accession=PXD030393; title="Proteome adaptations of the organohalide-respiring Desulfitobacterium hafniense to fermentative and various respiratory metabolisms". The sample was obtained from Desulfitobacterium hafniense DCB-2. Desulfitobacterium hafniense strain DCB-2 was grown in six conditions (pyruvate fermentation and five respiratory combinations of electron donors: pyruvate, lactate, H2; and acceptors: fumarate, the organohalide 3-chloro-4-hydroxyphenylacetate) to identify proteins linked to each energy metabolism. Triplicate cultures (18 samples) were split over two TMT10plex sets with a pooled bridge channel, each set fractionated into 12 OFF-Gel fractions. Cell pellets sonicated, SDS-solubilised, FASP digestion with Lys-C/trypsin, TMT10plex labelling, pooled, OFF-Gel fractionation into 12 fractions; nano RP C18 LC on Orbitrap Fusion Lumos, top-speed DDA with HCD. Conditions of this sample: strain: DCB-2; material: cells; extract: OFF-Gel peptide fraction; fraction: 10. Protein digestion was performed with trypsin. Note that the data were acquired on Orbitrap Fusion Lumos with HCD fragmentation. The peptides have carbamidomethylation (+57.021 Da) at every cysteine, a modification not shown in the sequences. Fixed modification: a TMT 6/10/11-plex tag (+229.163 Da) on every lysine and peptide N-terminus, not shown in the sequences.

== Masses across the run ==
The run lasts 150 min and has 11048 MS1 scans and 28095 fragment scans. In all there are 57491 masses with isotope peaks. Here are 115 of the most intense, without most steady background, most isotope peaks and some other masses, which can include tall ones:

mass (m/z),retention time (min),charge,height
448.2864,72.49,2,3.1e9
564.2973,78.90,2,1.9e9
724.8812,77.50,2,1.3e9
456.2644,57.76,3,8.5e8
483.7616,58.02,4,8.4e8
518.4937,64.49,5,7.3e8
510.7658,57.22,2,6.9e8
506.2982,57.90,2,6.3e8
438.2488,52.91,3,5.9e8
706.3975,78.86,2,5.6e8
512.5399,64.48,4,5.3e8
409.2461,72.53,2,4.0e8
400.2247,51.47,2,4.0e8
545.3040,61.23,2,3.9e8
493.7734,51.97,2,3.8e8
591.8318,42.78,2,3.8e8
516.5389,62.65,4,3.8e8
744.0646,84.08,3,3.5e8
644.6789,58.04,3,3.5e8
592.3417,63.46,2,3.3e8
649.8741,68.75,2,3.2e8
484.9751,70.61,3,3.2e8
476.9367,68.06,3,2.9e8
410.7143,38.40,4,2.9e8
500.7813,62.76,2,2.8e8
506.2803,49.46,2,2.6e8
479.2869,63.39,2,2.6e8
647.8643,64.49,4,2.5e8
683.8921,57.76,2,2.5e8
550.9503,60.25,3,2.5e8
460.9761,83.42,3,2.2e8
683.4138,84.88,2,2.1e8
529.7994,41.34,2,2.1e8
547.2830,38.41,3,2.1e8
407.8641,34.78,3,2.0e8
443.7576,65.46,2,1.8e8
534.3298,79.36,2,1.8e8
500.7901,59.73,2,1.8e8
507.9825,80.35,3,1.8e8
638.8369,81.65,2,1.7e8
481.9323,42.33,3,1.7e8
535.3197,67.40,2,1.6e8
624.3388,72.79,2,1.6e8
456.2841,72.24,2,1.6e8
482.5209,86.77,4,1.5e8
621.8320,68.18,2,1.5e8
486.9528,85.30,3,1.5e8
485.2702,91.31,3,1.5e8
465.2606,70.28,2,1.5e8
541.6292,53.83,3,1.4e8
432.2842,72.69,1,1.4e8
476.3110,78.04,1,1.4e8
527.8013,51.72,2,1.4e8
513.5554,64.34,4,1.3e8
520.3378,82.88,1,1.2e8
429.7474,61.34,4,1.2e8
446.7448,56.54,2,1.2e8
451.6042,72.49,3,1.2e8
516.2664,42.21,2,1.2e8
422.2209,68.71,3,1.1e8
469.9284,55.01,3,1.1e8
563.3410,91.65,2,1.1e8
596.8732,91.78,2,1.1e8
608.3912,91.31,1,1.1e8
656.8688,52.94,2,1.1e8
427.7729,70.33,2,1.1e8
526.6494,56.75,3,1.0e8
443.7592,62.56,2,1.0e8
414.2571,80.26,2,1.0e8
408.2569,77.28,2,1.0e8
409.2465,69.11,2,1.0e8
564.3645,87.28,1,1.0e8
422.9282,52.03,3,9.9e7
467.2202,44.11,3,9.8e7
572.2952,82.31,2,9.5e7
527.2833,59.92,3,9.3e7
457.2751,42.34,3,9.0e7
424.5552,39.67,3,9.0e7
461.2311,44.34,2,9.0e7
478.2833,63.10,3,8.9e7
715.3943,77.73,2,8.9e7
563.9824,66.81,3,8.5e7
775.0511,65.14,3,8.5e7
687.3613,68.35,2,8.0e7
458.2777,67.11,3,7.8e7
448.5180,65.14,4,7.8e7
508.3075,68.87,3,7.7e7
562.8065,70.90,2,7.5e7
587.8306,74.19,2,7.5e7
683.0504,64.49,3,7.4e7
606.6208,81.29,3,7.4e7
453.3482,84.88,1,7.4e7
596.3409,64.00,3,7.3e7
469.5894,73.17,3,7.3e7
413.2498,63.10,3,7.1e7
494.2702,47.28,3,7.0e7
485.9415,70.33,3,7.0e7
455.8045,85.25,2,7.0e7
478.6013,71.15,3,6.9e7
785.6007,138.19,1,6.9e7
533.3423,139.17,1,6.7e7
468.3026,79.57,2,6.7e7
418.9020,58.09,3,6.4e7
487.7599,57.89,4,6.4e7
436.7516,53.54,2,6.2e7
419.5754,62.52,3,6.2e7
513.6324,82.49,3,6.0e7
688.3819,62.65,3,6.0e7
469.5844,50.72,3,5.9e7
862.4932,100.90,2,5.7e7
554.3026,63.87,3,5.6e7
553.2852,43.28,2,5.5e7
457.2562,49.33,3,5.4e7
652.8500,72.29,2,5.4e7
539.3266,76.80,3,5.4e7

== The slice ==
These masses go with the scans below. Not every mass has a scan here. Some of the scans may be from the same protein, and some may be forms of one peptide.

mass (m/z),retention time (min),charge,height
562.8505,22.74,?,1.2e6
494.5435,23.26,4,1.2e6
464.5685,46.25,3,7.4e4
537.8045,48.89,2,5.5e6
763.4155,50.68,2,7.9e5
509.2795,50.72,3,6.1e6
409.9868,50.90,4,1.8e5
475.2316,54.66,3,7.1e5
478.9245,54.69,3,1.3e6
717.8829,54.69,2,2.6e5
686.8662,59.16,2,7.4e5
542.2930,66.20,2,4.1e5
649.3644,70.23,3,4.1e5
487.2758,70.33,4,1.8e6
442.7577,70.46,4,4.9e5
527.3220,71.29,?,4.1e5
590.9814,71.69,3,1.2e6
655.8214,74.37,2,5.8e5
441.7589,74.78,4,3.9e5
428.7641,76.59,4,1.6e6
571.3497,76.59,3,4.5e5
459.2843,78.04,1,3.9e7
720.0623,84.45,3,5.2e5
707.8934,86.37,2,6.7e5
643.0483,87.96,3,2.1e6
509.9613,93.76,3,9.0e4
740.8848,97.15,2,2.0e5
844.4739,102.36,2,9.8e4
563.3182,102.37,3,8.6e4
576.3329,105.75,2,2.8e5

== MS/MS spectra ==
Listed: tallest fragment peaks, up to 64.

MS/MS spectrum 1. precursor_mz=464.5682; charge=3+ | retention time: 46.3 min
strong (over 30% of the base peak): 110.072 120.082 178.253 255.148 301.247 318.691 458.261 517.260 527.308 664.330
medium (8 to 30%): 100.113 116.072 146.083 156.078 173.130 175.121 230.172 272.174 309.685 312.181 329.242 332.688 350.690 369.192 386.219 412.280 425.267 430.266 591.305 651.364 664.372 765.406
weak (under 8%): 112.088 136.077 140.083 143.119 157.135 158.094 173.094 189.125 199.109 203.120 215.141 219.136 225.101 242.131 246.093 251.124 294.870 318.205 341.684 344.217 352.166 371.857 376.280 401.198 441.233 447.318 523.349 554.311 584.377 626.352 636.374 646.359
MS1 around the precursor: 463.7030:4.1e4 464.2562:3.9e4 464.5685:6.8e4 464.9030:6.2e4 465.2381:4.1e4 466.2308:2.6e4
What each peak is:
175.121,y1
272.174,y2
386.219,y3
517.260,y4
664.330,y5
401.198,y6^2
329.242,b1
591.305,b3
158.094,y1-NH3
255.148,y2-NH3
369.192,y3-NH3
412.280,b2-CH4SO
527.308,b3-CH4SO
664.372,b4-CH4SO
301.247,a1
246.093,int(MN)
110.072,immonium H
112.088,immonium R-NH3
120.082,immonium F
230.172,intact tag
Rank 1: VM[Oxidation]DHFMNPR 0.99
From: FeS cluster assembly scaffold protein NifU (Dhaf_3580, B8FQR0)

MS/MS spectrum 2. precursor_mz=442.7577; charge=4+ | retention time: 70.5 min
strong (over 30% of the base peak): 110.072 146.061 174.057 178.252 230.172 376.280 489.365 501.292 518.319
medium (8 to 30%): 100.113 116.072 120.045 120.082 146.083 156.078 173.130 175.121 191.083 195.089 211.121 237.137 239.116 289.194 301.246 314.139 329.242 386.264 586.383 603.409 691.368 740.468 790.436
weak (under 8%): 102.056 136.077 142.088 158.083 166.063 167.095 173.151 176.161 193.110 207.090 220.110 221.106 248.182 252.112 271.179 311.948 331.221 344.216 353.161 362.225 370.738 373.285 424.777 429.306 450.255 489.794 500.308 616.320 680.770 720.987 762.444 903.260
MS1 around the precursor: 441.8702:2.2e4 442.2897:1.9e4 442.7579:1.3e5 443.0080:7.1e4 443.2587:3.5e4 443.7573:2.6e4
What each peak is:
376.280,y1
489.365,y2
603.409,y3
740.468,y4
370.738,y4^2
489.794,y6^2
329.242,b1
386.264,b2
501.292,b3
691.368,b4
790.436,b5
586.383,y3-NH3
362.225,y4-NH3^2
301.246,a1
762.444,a5
353.161,int(THN)
110.072,immonium H
230.172,intact tag
Rank 1: VGDW[Trp->Kynurenin]VHTHNLK 0.90
From: SAF domain protein (Dhaf_4419, B8FVM2)

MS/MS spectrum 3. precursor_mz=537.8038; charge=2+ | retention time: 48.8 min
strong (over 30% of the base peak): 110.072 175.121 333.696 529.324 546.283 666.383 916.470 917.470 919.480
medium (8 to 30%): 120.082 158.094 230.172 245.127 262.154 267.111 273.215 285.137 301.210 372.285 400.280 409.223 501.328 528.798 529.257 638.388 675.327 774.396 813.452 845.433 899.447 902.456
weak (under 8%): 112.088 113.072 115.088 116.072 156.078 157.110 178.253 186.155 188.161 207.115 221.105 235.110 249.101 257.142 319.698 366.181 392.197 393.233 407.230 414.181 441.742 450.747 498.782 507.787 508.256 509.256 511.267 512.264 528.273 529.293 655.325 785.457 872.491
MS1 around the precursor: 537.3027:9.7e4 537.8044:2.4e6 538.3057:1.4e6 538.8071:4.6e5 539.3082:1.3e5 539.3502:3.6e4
What each peak is:
175.121,y1
262.154,y2
409.223,y3
546.283,y4
675.327,y5
774.396,y6
301.210,b1
400.280,b2
529.324,b3
666.383,b4
333.696,b4^2
813.452,b5
407.230,b5^2
450.747,b6^2
157.110,y1-H2O
158.094,y1-NH3
245.127,y2-NH3
392.197,y3-NH3
528.273,y4-H2O
529.257,y4-NH3
441.742,b6-H2O^2
273.215,a1
372.285,a2
501.328,a3
638.388,a4
785.457,a5
528.798,prec-H2O^2
529.293,prec-NH3^2
207.115,int(FS-CO)
235.110,int(FS)
249.101,int(EH-H2O)
257.142,int(HF-CO)
267.111,int(EH)
285.137,int(HF)
366.181,int(VEH)
414.181,int(EHF)
110.072,immonium H
112.088,immonium R-NH3
120.082,immonium F
230.172,intact tag
Rank 1: AVEHFSR 0.99
From: Metal-sensitive transcriptional repressor (Dhaf_0101, B8FY65)

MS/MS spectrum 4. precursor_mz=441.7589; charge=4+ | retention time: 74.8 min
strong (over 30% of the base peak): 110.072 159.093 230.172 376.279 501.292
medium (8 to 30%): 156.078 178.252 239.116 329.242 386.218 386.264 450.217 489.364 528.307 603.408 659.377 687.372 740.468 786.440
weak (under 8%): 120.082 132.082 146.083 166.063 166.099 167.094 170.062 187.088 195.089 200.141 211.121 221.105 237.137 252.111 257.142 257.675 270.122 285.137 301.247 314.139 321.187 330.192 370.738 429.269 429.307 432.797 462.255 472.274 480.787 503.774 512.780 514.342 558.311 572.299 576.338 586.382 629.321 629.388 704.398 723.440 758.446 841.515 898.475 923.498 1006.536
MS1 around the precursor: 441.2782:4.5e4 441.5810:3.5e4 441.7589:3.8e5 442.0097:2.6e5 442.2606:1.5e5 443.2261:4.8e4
Compared with scan 2, this peptide measures about 4.00 Da lighter. The peaks in common include scan 2's b1, b2, b3, y1, y2, y3, y4 and y4^2. Shifted by that mass: scan 2's b4 to 687.372, b5 to 786.440.
What each peak is:
376.279,y1
489.364,y2
603.408,y3
740.468,y4
370.738,y4^2
841.515,y5
329.242,b1
386.264,b2
501.292,b3
687.372,b4
786.440,b5
923.498,b6
462.255,b6^2
512.780,b7^2
586.382,y3-NH3
723.440,y4-NH3
480.787,y6-H2O^2
1006.536,b7-H2O
503.774,b7-H2O^2
572.299,b8-H2O^2
629.321,b9-H2O^2
301.247,a1
659.377,a4
758.446,a5
211.121,int(HT-CO)
221.105,int(HT-H2O)
237.137,int(VH)
239.116,int(HT)
252.111,int(HN)
110.072,immonium H
159.093,immonium W
230.172,intact tag
Rank 1: VGDWVHTHNLK 0.99
From: SAF domain protein (Dhaf_4419, B8FVM2)

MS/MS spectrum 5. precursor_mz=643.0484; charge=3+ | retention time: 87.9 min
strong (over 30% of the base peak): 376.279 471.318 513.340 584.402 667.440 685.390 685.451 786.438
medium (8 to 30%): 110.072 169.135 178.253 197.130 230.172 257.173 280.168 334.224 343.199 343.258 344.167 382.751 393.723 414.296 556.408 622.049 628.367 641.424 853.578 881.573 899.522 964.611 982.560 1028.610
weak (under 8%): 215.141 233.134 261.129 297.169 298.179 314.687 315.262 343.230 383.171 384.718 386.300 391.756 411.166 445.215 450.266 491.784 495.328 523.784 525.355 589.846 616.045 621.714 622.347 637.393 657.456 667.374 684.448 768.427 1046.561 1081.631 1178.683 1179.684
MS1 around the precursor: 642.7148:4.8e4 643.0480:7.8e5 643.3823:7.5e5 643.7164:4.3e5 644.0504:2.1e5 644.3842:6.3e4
What each peak is:
376.279,y1
513.340,y2
257.173,y2^2
628.367,y3
314.687,y3^2
685.390,y4
343.199,y4^2
786.438,y5
393.723,y5^2
899.522,y6
450.266,y6^2
1046.561,y7
523.784,y7^2
343.258,b1
414.296,b2
471.318,b3
584.402,b4
685.451,b5
881.573,b7
1028.610,b8
495.328,y2-H2O
667.374,y4-H2O
768.427,y5-H2O
384.718,y5-H2O^2
982.560,y7-CH4SO
491.784,y7-CH4SO^2
1081.631,y8-CH4SO
1178.683,y9-CH4SO
667.440,b5-H2O
964.611,b8-CH4SO
315.262,a1
386.300,a2
556.408,a4
657.456,a5
853.578,a7
621.714,prec-CH4SO^3
169.135,int(PV-CO)
197.130,int(PV)
215.141,int(IT)
233.134,int(M[Oxidation]I-CO)
261.129,int(M[Oxidation]I)
280.168,int(TPV-H2O)
298.179,int(TPV)
344.167,int(PVM[Oxidation])
411.166,int(TGDH)
445.215,int(TPVM[Oxidation])
110.072,immonium H
230.172,intact tag
1179.684,y9-CH4SO M+1
Rank 1: LAGITPVM[Oxidation]ITGDHK 0.99
From: P-type Ca(2+) transporter (Dhaf_2380, B8FTH5)

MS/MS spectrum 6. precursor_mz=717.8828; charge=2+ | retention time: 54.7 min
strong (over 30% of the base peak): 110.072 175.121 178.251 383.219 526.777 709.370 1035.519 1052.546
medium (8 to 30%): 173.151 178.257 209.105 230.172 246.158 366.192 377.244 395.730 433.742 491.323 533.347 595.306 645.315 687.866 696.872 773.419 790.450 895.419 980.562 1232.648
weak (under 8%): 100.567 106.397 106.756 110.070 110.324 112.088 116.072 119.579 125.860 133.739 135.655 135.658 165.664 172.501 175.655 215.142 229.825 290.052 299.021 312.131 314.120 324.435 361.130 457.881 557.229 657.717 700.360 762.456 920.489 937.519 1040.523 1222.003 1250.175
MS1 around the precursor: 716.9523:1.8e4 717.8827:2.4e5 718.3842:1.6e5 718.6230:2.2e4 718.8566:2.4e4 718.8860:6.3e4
What each peak is:
175.121,y1
246.158,y2
383.219,y3
645.315,y5
377.244,b1
533.347,b2
790.450,b4
395.730,b4^2
937.519,b5
1052.546,b6
526.777,b6^2
595.306,b7^2
366.192,y3-NH3
773.419,b4-NH3
920.489,b5-NH3
1035.519,b6-NH3
762.456,a4
709.370,prec-NH3^2
209.105,int(HA)
110.072,immonium H
112.088,immonium R-NH3
230.172,intact tag
Rank 1: FRQEFDHAR 0.99
From: PDZ domain-containing protein (Dhaf_3382, B8G2Q0)

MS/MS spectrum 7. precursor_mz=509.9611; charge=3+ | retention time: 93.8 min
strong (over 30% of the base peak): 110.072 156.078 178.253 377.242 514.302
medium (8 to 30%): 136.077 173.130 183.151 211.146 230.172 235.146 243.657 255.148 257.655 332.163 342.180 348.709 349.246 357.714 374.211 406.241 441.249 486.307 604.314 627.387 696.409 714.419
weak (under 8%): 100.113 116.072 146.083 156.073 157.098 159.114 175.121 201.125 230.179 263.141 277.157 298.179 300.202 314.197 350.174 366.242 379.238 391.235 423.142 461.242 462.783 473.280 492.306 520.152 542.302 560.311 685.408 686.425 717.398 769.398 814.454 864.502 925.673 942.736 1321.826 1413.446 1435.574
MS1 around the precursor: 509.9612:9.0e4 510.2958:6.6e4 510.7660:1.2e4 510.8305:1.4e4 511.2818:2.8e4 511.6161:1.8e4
What each peak is:
156.078,y1
255.148,y2
342.180,y3
441.249,y4
604.314,y5
717.398,y6
814.454,y7
377.242,b1
514.302,b2
257.655,b2^2
627.387,b3
314.197,b3^2
714.419,b4
357.714,b4^2
406.241,b5^2
462.783,b6^2
696.409,b4-H2O
348.709,b4-H2O^2
349.246,a1
486.307,a2
686.425,a4
173.130,int(LS-CO)
183.151,int(PL-CO)
201.125,int(LS)
211.146,int(PL)
235.146,int(YV-CO)
263.141,int(YV)
277.157,int(LY)
298.179,int(LSP)
332.163,int(YVS-H2O)
350.174,int(YVS)
374.211,int(PLY)
461.242,int(SPLY)
473.280,int(PLYV)
560.311,int(PLYVS)
110.072,immonium H
136.077,immonium Y
230.172,intact tag
Rank 1: FHLSPLYVSVH 0.99
From: PDZ domain-containing protein (Dhaf_3382, B8G2Q0)

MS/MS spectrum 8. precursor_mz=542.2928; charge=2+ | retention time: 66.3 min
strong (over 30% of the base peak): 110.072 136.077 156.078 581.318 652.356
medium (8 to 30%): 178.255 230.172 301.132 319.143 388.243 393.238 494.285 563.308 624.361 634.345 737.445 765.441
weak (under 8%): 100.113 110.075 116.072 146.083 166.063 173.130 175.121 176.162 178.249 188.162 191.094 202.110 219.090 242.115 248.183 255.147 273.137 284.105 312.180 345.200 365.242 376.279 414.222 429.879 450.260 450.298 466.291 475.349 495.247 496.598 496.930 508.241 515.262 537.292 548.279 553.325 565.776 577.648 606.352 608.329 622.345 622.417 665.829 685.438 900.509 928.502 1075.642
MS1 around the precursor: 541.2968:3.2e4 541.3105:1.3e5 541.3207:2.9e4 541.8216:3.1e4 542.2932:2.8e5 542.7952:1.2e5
What each peak is:
156.078,y1
319.143,y2
393.238,b1
494.285,b2
581.318,b3
652.356,b4
765.441,b5
928.502,b6
301.132,y2-H2O
563.308,b3-H2O
634.345,b4-H2O
365.242,a1
466.291,a2
553.325,a3
624.361,a4
737.445,a5
900.509,a6
110.072,immonium H
136.077,immonium Y
230.172,intact tag
Rank 1: YTSAIYH 0.98
From: aspartate kinase (Dhaf_3243, B8G1K9)

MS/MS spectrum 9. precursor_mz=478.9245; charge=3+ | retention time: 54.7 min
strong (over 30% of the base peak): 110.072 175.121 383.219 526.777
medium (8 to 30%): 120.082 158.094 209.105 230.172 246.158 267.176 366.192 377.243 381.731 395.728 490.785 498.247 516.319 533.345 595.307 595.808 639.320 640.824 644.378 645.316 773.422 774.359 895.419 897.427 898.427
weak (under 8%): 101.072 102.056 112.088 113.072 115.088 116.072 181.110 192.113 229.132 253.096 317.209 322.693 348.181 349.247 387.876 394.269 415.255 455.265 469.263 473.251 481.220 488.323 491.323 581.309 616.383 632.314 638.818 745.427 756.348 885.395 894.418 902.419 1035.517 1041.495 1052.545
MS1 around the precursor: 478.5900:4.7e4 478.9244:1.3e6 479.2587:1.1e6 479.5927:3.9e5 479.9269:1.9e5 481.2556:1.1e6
Same neutral mass as scan 6, at another charge and at about the same time. Recurring here: scan 6's b4^2, b6, b6^2, b7^2, y1, y2, y3 and y5.
What each peak is:
175.121,y1
246.158,y2
383.219,y3
192.113,y3^2
498.247,y4
645.316,y5
774.359,y6
902.419,y7
377.243,b1
533.345,b2
267.176,b2^2
395.728,b4^2
469.263,b5^2
1052.545,b6
526.777,b6^2
595.307,b7^2
158.094,y1-NH3
229.132,y2-NH3
366.192,y3-NH3
481.220,y4-NH3
756.348,y6-H2O
885.395,y7-NH3
1041.495,y8-NH3
516.319,b2-NH3
644.378,b3-NH3
322.693,b3-NH3^2
773.422,b4-NH3
1035.517,b6-NH3
349.247,a1
473.251,prec-NH3^3
181.110,int(HA-CO)
209.105,int(HA)
253.096,int(DH)
101.072,immonium Q
102.056,immonium E
110.072,immonium H
112.088,immonium R-NH3
120.082,immonium F
230.172,intact tag
595.808,b7^2 M+1
Rank 1: FRQEFDHAR 0.99
From: PDZ domain-containing protein (Dhaf_3382, B8G2Q0)

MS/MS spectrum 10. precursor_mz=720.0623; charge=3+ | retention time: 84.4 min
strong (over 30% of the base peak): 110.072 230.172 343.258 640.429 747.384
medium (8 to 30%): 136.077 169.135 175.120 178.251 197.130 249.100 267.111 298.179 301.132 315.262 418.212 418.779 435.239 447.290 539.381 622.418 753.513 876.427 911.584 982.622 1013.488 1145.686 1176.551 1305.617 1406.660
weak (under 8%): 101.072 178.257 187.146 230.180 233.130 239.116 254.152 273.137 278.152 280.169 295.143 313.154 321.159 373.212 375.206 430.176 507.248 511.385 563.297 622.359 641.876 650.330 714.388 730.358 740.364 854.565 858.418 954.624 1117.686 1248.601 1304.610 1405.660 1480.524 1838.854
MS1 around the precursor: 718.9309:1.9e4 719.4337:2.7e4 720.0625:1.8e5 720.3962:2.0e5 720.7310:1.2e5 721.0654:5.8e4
What each peak is:
175.120,y1
435.239,y3
563.297,y4
650.330,y5
747.384,y6
876.427,y7
1013.488,y8
507.248,y8^2
1176.551,y9
1304.610,y11
1405.660,y12
343.258,b1
539.381,b3
640.429,b4
753.513,b5
854.565,b6
911.584,b7
982.622,b8
1145.686,b9
641.876,b10^2
321.159,y2-NH3
418.212,y3-NH3
730.358,y6-NH3
858.418,y7-H2O
622.418,b4-H2O
315.262,a1
511.385,a3
954.624,a8
1117.686,a9
714.388,prec-NH3^3
169.135,int(PV-CO)
197.130,int(PV)
239.116,int(HE-CO)
249.100,int(HE-H2O)
267.111,int(HE)
273.137,int(YH-CO)
280.169,int(PVT-H2O)
295.143,int(PSQ-H2O)
298.179,int(PVT)
301.132,int(YH)
313.154,int(PSQ)
373.212,int(TITG)
430.176,int(YHE)
101.072,immonium Q
110.072,immonium H
136.077,immonium Y
230.172,intact tag
1305.617,y11 M+1
1406.660,y12 M+1
Rank 1: IPVTITGAYHEPSQPYR 0.99
From: Filamentation induced by cAMP protein Fic (Dhaf_0086, B8FY50)

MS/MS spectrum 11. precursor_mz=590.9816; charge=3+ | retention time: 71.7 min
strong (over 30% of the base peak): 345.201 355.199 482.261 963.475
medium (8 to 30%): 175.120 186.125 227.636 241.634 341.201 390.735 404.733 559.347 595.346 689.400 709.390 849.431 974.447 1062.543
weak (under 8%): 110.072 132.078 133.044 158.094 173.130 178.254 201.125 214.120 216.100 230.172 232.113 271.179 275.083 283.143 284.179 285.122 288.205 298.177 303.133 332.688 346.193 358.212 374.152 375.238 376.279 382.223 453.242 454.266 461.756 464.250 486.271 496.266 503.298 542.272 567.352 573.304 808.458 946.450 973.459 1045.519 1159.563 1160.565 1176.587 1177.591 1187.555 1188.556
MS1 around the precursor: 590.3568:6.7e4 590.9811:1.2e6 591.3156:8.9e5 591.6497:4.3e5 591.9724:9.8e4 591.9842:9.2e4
What each peak is:
175.120,y1
288.205,y2
375.238,y3
503.298,y4
689.400,y6
849.431,y7
963.475,y8
1062.543,y9
1176.587,y10
345.201,b1
482.261,b2
241.634,b2^2
595.346,b3
298.177,b3^2
709.390,b4
355.199,b4^2
808.458,b5
404.733,b5^2
461.756,b6^2
158.094,y1-NH3
271.179,y2-NH3
358.212,y3-NH3
486.271,y4-NH3
573.304,y5-NH3
946.450,y8-NH3
1045.519,y9-NH3
1159.563,y10-NH3
464.250,b2-H2O
346.193,b4-H2O^2
453.242,b6-NH3^2
454.266,a2
567.352,a3
173.130,int(SL-CO)
186.125,int(NV-CO)
201.125,int(SL)
214.120,int(NV)
216.100,int(SQ)
275.083,int(NC)
285.122,int(SQS-H2O)
303.133,int(SQS)
374.152,int(VNC)
110.072,immonium H
133.044,immonium C(cam)
230.172,intact tag
1160.565,y10-NH3 M+1
1177.591,y10 M+1
Rank 1: N[Deamidated]HINVNCVSQSLR 0.99
From: aspartate kinase (Dhaf_3243, B8G1K9)

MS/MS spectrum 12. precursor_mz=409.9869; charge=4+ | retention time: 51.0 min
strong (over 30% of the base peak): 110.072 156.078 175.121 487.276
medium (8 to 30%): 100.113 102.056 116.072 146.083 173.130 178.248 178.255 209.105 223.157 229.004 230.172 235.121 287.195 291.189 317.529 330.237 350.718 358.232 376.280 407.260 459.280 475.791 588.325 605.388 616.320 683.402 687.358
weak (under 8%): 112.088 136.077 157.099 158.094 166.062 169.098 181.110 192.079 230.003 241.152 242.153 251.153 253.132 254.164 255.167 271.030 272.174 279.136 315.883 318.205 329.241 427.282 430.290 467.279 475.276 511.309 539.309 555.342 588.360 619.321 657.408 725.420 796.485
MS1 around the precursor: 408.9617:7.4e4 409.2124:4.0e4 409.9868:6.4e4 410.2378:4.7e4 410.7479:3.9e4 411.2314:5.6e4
What each peak is:
175.121,y1
350.718,y5^2
407.260,y6^2
475.791,y7^2
317.529,y7^3
511.309,y8^2
287.195,b1
358.232,b2
487.276,b3
616.320,b4
687.358,b5
158.094,y1-NH3
427.282,y3-NH3
555.342,y4-NH3
683.402,y5-NH3
796.485,y6-NH3
467.279,y7-NH3^2
330.237,a2
459.280,a3
588.325,a4
181.110,int(AH-CO)
209.105,int(AH)
223.157,int(HL-CO)
242.153,int(LQ)
251.153,int(HL)
102.056,immonium E
110.072,immonium H
112.088,immonium R-NH3
230.172,intact tag
Rank 1: GAEEAHLQQIRR 0.99
From: YlqD protein (Dhaf_0715, B8FVZ3)

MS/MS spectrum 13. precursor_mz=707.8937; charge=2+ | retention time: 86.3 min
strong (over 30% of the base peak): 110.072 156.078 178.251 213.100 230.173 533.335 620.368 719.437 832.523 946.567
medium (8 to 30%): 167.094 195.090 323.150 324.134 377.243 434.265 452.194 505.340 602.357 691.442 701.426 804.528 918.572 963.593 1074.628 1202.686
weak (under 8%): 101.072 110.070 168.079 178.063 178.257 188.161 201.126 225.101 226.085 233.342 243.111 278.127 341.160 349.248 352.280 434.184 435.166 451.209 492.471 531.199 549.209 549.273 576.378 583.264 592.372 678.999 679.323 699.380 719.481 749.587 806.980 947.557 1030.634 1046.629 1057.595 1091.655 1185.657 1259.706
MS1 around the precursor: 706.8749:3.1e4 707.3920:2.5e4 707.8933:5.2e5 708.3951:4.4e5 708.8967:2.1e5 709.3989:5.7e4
What each peak is:
156.078,y1
213.100,y2
341.160,y3
583.264,y5
377.243,b1
434.265,b2
533.335,b3
620.368,b4
719.437,b5
832.523,b6
946.567,b7
1074.628,b8
1202.686,b9
1259.706,b10
195.090,y2-H2O
323.150,y3-H2O
324.134,y3-NH3
451.209,y4-H2O
452.194,y4-NH3
679.323,y6-NH3
602.357,b4-H2O
701.426,b5-H2O
1057.595,b8-NH3
1185.657,b9-NH3
349.248,a1
505.340,a3
592.372,a4
691.442,a5
804.528,a6
918.572,a7
1046.629,a8
699.380,prec-NH3^2
243.111,int(NQ)
101.072,immonium Q
110.072,immonium H
230.173,intact tag
Rank 1: FGVSVLNQQGH 0.99
From: Flavin reductase domain protein FMN-binding (Dhaf_2394, B8FTI9)

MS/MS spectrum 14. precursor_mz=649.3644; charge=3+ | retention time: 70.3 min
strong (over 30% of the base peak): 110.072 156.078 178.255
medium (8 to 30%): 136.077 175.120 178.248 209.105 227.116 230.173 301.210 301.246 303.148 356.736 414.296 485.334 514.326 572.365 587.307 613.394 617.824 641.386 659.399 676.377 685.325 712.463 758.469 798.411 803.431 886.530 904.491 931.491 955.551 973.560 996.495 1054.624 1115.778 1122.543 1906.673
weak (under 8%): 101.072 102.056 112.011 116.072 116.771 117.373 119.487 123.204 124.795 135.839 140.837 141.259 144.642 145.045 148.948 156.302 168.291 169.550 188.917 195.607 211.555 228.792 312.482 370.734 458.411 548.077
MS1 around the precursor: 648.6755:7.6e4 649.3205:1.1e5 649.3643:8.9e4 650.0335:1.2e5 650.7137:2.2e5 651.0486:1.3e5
What each peak is:
175.120,y1
685.325,y5
798.411,y6
514.326,b3
613.394,b4
712.463,b5
301.246,a1
101.072,immonium Q
102.056,immonium E
110.072,immonium H
230.173,intact tag
Rank 1: VGQVVLEGHLNHCVR 0.90
From: Metal-sensitive transcriptional repressor (Dhaf_0101, B8FY65)

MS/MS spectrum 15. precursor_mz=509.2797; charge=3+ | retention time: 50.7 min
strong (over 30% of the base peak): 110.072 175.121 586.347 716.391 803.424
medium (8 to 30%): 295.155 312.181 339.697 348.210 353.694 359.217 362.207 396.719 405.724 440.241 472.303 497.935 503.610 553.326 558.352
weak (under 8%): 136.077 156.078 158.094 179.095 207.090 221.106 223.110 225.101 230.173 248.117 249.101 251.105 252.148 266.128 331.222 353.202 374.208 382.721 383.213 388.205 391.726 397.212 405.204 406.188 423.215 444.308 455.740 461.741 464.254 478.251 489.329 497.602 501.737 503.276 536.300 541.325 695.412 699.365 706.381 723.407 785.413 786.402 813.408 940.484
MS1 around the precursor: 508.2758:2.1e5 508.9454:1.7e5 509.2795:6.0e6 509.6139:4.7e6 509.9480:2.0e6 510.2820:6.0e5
What each peak is:
175.121,y1
312.181,y2
440.241,y3
553.326,y4
716.391,y5
803.424,y6
940.484,y7
359.217,b1
472.303,b2
586.347,b3
723.407,b4
362.207,b4^2
405.724,b5^2
158.094,y1-NH3
295.155,y2-NH3
423.215,y3-NH3
536.300,y4-NH3
699.365,y5-NH3
785.413,y6-H2O
786.402,y6-NH3
461.741,y7-H2O^2
706.381,b4-NH3
353.202,b4-H2O^2
353.694,b4-NH3^2
396.719,b5-H2O^2
397.212,b5-NH3^2
478.251,b6-H2O^2
331.222,a1
444.308,a2
558.352,a3
695.412,a4
503.276,prec-H2O^3
207.090,int(HS-H2O)
223.110,int(SY-CO)
225.101,int(HS)
251.105,int(SY)
266.128,int(QH)
110.072,immonium H
136.077,immonium Y
230.173,intact tag
Rank 1: EINHSYLQHR 0.99
From: DNA topoisomerase (ATP-hydrolyzing) (Dhaf_2677, B8FW91)

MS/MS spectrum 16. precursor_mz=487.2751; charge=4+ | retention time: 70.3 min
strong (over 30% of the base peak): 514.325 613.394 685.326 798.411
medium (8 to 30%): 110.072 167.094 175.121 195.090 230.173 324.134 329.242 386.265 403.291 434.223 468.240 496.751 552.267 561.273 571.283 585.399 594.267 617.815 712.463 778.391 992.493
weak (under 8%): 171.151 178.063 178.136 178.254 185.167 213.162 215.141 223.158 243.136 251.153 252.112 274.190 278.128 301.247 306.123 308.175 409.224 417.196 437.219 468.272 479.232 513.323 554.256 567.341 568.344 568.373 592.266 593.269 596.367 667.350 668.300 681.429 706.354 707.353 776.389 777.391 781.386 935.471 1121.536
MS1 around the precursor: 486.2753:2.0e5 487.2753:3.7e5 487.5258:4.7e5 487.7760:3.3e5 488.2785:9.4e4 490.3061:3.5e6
Same neutral mass as scan 14, at another charge and at about the same time. Shared peaks include scan 14's b3, b4, b5, y1, y5 and y6.
What each peak is:
175.121,y1
274.190,y2
434.223,y3
571.283,y4
685.326,y5
798.411,y6
935.471,y7
468.240,y7^2
992.493,y8
496.751,y8^2
1121.536,y9
561.273,y9^2
617.815,y10^2
667.350,y11^2
329.242,b1
386.265,b2
514.325,b3
613.394,b4
712.463,b5
417.196,y3-NH3
554.256,y4-NH3
668.300,y5-NH3
781.386,y6-NH3
552.267,y9-H2O^2
596.367,b4-NH3
301.247,a1
585.399,a4
167.094,int(GH-CO)
185.167,int(VL-CO)
195.090,int(GH)
213.162,int(VL)
215.141,int(LE-CO)
223.158,int(HL-CO)
243.136,int(LE)
251.153,int(HL)
252.112,int(NH)
306.123,int(EGH-H2O)
308.175,int(GHL)
324.134,int(EGH)
437.219,int(LEGH)
110.072,immonium H
230.173,intact tag
Rank 1: VGQVVLEGHLNHCVR 0.99
From: Metal-sensitive transcriptional repressor (Dhaf_0101, B8FY65)

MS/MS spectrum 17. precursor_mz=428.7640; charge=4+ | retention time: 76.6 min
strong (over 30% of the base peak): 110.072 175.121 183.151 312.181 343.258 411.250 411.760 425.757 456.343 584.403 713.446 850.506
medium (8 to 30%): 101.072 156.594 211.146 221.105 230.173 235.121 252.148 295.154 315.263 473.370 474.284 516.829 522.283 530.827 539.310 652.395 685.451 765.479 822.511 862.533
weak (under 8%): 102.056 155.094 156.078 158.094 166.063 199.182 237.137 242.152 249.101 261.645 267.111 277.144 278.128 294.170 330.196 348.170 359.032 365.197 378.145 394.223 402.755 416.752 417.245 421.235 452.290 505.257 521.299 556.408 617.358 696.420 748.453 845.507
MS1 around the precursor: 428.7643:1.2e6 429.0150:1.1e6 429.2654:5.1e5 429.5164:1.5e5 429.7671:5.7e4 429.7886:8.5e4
What each peak is:
175.121,y1
312.181,y2
156.594,y2^2
411.250,y3
539.310,y4
652.395,y5
765.479,y6
862.533,y7
343.258,b1
456.343,b2
584.403,b3
713.446,b4
850.506,b5
425.757,b5^2
474.284,b6^2
530.827,b7^2
158.094,y1-NH3
294.170,y2-H2O
295.154,y2-NH3
394.223,y3-NH3
521.299,y4-H2O
522.283,y4-NH3
261.645,y4-NH3^2
748.453,y6-NH3
845.507,y7-NH3
696.420,b4-NH3
416.752,b5-H2O^2
417.245,b5-NH3^2
315.263,a1
556.408,a3
685.451,a4
822.511,a5
183.151,int(PL-CO)
211.146,int(PL)
235.121,int(HP)
237.137,int(VH)
242.152,int(LQ)
249.101,int(EH-H2O)
267.111,int(EH)
365.197,int(QVH)
452.290,int(PLIQ)
101.072,immonium Q
102.056,immonium E
110.072,immonium H
230.173,intact tag
Rank 1: LLQEHPLIQVHR 0.99
From: Methylenetetrahydrofolate--tRNA-(uracil-5-)-methyltransferase TrmFO (trmFO, Q24UF0)

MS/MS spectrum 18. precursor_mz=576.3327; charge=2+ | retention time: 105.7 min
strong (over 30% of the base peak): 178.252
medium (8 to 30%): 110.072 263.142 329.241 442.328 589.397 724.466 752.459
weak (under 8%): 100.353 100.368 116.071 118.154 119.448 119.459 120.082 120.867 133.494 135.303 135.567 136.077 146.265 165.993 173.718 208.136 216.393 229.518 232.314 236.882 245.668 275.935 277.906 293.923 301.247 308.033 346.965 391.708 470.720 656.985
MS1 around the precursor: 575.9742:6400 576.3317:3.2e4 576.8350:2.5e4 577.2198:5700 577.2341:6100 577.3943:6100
What each peak is: no assignments
Rank 1: none found

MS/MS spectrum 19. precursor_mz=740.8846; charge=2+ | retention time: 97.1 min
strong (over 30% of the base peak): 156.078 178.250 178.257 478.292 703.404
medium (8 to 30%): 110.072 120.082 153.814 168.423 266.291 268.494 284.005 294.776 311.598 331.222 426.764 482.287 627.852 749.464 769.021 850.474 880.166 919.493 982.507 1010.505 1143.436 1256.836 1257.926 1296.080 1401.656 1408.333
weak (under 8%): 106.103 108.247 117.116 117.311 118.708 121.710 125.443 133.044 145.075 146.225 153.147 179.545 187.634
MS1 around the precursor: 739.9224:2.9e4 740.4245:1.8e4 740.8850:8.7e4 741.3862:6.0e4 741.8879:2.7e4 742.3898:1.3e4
What each peak is:
156.078,y1
331.222,b1
478.292,b2
703.404,b4
850.474,b5
1010.505,b6
982.507,a6
110.072,immonium H
120.082,immonium F
133.044,immonium C(cam)
Rank 1: TFPQFCLTTH 0.99
From: Metal-binding protein (Dhaf_4575, B8FWS8)

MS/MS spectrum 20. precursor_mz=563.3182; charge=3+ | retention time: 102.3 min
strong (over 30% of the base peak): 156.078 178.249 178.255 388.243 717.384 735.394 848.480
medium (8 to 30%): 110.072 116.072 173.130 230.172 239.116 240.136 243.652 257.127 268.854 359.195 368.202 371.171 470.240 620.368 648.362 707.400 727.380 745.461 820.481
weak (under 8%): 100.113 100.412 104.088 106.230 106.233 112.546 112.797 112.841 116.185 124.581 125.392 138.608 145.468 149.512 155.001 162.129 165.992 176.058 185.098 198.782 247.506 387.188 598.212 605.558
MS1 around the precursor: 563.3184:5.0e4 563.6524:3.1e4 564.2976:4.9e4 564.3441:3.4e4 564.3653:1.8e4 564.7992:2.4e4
What each peak is:
156.078,y1
257.127,y2
371.171,y3
470.240,y4
727.380,y7
388.243,b2
648.362,b4
735.394,b5
848.480,b6
239.116,y2-H2O
717.384,b5-H2O
620.368,a4
707.400,a5
820.481,a6
110.072,immonium H
230.172,intact tag
Rank 1: TGPYSILGTVVNTH 0.99
From: Putative cell wall binding repeat 2-containing protein (Dhaf_2155, B8FS51)

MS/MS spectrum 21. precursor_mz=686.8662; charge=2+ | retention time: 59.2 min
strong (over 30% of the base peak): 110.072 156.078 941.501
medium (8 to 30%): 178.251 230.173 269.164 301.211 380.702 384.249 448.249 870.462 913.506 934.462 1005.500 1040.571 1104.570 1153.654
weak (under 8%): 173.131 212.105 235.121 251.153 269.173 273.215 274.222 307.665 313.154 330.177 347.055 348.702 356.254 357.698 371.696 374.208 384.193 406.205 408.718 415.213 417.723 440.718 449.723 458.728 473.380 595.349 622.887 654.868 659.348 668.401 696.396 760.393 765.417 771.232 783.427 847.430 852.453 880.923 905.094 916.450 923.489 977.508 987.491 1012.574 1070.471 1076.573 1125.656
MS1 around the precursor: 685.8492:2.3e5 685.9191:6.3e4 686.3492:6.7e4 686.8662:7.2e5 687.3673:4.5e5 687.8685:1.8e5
What each peak is:
156.078,y1
269.164,y2
357.698,y7^2
301.211,b1
448.249,b2
659.348,b4
760.393,b5
847.430,b6
934.462,b7
1005.500,b8
1104.570,b9
251.153,y2-H2O
406.205,y8-NH3^2
384.249,b2-CH4SO
595.349,b4-CH4SO
696.396,b5-CH4SO
783.427,b6-CH4SO
870.462,b7-CH4SO
916.450,b7-H2O
941.501,b8-CH4SO
987.491,b8-H2O
1040.571,b9-CH4SO
1153.654,b10-CH4SO
273.215,a1
977.508,a8
1076.573,a9
654.868,prec-CH4SO^2
212.105,int(PN)
313.154,int(PNT)
110.072,immonium H
230.173,intact tag
Rank 1: AM[Oxidation]PNTSSAVLH 0.99
From: Pyrroline-5-carboxylate reductase (proC, B8FUB4)

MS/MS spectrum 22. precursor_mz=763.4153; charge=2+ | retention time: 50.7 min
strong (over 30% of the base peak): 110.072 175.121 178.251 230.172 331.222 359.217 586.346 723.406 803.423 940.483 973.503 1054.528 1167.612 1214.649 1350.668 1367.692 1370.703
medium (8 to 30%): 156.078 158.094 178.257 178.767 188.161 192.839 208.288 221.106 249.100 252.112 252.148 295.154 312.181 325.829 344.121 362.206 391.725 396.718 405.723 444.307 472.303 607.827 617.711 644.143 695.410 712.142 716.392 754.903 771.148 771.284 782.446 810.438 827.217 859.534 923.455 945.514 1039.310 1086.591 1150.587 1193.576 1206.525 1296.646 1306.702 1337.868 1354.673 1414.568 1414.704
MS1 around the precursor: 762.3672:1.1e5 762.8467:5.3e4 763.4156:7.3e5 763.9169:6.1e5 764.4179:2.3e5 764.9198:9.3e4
The same neutral mass as scan 15, at another charge and at about the same time. Recurring here: that scan's b3, b4, b5^2, y1, y2, y5, y6 and y7.
What each peak is:
175.121,y1
312.181,y2
716.392,y5
803.423,y6
940.483,y7
1054.528,y8
1167.612,y9
359.217,b1
472.303,b2
586.346,b3
723.406,b4
810.438,b5
405.723,b5^2
973.503,b6
1086.591,b7
1214.649,b8
607.827,b8^2
158.094,y1-NH3
295.154,y2-NH3
923.455,y7-NH3
1150.587,y9-NH3
396.718,b5-H2O^2
331.222,a1
444.307,a2
695.410,a4
782.446,a5
945.514,a6
754.903,prec-NH3^2
252.112,int(NH)
110.072,immonium H
230.172,intact tag
Rank 1: EINHSYLQHR 0.99
From: DNA topoisomerase (ATP-hydrolyzing) (Dhaf_2677, B8FW91)

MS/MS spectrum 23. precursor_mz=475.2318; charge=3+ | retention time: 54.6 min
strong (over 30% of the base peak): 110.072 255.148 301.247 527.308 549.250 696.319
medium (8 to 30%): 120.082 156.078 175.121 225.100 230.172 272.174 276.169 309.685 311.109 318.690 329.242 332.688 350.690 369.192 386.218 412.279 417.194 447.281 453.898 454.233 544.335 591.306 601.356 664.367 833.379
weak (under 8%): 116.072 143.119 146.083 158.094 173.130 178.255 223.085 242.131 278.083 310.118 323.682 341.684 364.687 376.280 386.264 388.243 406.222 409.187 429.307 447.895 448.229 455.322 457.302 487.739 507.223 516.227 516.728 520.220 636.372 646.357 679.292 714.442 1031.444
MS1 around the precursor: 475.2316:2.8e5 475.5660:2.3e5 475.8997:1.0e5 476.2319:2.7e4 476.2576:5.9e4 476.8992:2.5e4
Compared with scan 1, this peptide measures about 31.99 Da heavier. Shared peaks include that scan's b1, b3, y1, y2 and y3. Shifted by that mass, divided by the ion's charge: scan 1's y4 to 549.250, y5 to 696.319, y6^2 to 417.194.
What each peak is:
175.121,y1
272.174,y2
386.218,y3
549.250,y4
696.319,y5
833.379,y6
417.194,y6^2
329.242,b1
591.306,b3
364.687,b4^2
158.094,y1-NH3
255.148,y2-NH3
369.192,y3-NH3
679.292,y5-NH3
1031.444,y8-CH4SO
412.279,b2-CH4SO
527.308,b3-CH4SO
664.367,b4-CH4SO
301.247,a1
453.898,prec-CH4SO^3
278.083,int(M[Dioxidation]N)
311.109,int(FM[Dioxidation])
110.072,immonium H
120.082,immonium F
230.172,intact tag
454.233,prec-CH4SO^3 M+1
Rank 1: VM[Oxidation]DHFM[Dioxidation]NPR 0.90
From: FeS cluster assembly scaffold protein NifU (Dhaf_3580, B8FQR0)

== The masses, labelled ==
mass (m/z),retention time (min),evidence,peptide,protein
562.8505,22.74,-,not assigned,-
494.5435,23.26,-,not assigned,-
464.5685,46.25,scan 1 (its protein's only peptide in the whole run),VM[Oxidation]DHFMNPR,FeS cluster assembly scaffold protein NifU (B8FQR0) (rests on one peptide)
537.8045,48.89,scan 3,AVEHFSR,Metal-sensitive transcriptional repressor (B8FY65)
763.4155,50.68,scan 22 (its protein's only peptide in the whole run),EINHSYLQHR,DNA topoisomerase (ATP-hydrolyzing) (B8FW91) (rests on one peptide)
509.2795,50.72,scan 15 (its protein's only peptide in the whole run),EINHSYLQHR,DNA topoisomerase (ATP-hydrolyzing) (B8FW91) (rests on one peptide)
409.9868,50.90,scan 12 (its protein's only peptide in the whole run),GAEEAHLQQIRR,YlqD protein (B8FVZ3) (rests on one peptide)
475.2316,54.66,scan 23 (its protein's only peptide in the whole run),VM[Oxidation]DHFM[Dioxidation]NPR,FeS cluster assembly scaffold protein NifU (B8FQR0) (rests on one peptide)
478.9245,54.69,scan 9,FRQEFDHAR,PDZ domain-containing protein (B8G2Q0)
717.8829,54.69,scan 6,FRQEFDHAR,PDZ domain-containing protein (B8G2Q0)
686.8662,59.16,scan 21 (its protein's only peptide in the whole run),AM[Oxidation]PNTSSAVLH,proC (rests on one peptide)
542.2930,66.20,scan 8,YTSAIYH,aspartate kinase (B8G1K9)
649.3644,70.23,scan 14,VGQVVLEGHLNHCVR,Metal-sensitive transcriptional repressor (B8FY65)
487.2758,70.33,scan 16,VGQVVLEGHLNHCVR,Metal-sensitive transcriptional repressor (B8FY65)
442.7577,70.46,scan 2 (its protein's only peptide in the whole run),VGDW[Trp->Kynurenin]VHTHNLK,SAF domain protein (B8FVM2) (rests on one peptide)
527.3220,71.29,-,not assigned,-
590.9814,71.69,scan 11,N[Deamidated]HINVNCVSQSLR,aspartate kinase (B8G1K9)
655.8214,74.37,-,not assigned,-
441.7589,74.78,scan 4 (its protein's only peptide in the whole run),VGDWVHTHNLK,SAF domain protein (B8FVM2) (rests on one peptide)
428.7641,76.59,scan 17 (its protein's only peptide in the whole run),LLQEHPLIQVHR,trmFO (rests on one peptide)
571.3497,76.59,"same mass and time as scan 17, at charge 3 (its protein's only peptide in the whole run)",LLQEHPLIQVHR,trmFO (rests on one peptide)
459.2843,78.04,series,"probably an ethoxylated polymer, one of a series with steps of C2H4O",-
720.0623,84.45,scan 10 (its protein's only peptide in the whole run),IPVTITGAYHEPSQPYR,Filamentation induced by cAMP protein Fic (B8FY50) (rests on one peptide)
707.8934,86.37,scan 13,FGVSVLNQQGH,Flavin reductase domain protein FMN-binding (B8FTI9)
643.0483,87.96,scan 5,LAGITPVM[Oxidation]ITGDHK,P-type Ca(2+) transporter (B8FTH5)
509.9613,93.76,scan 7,FHLSPLYVSVH,PDZ domain-containing protein (B8G2Q0)
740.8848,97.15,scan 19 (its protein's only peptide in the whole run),TFPQFCLTTH,Metal-binding protein (B8FWS8) (rests on one peptide)
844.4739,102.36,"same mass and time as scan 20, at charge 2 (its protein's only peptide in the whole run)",TGPYSILGTVVNTH,Putative cell wall binding repeat 2-containing protein (B8FS51) (rests on one peptide)
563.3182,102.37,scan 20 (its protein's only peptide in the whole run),TGPYSILGTVVNTH,Putative cell wall binding repeat 2-containing protein (B8FS51) (rests on one peptide)
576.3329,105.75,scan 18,not assigned,-

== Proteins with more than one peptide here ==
- Scans 3, 14 and 16: 2 peptides of Metal-sensitive transcriptional repressor (Dhaf_0101, B8FY65). These scans cover residues 51-65 and 83-89 of its 91 residues.
- Scans 6, 7 and 9: 2 peptides of PDZ domain-containing protein (Dhaf_3382, B8G2Q0). These scans cover residues 142-152 and 302-310 of its 442 residues.
- Scans 8 and 11: 2 peptides of aspartate kinase (Dhaf_3243, B8G1K9). These scans cover residues 421-433 and 446-452 of its 460 residues.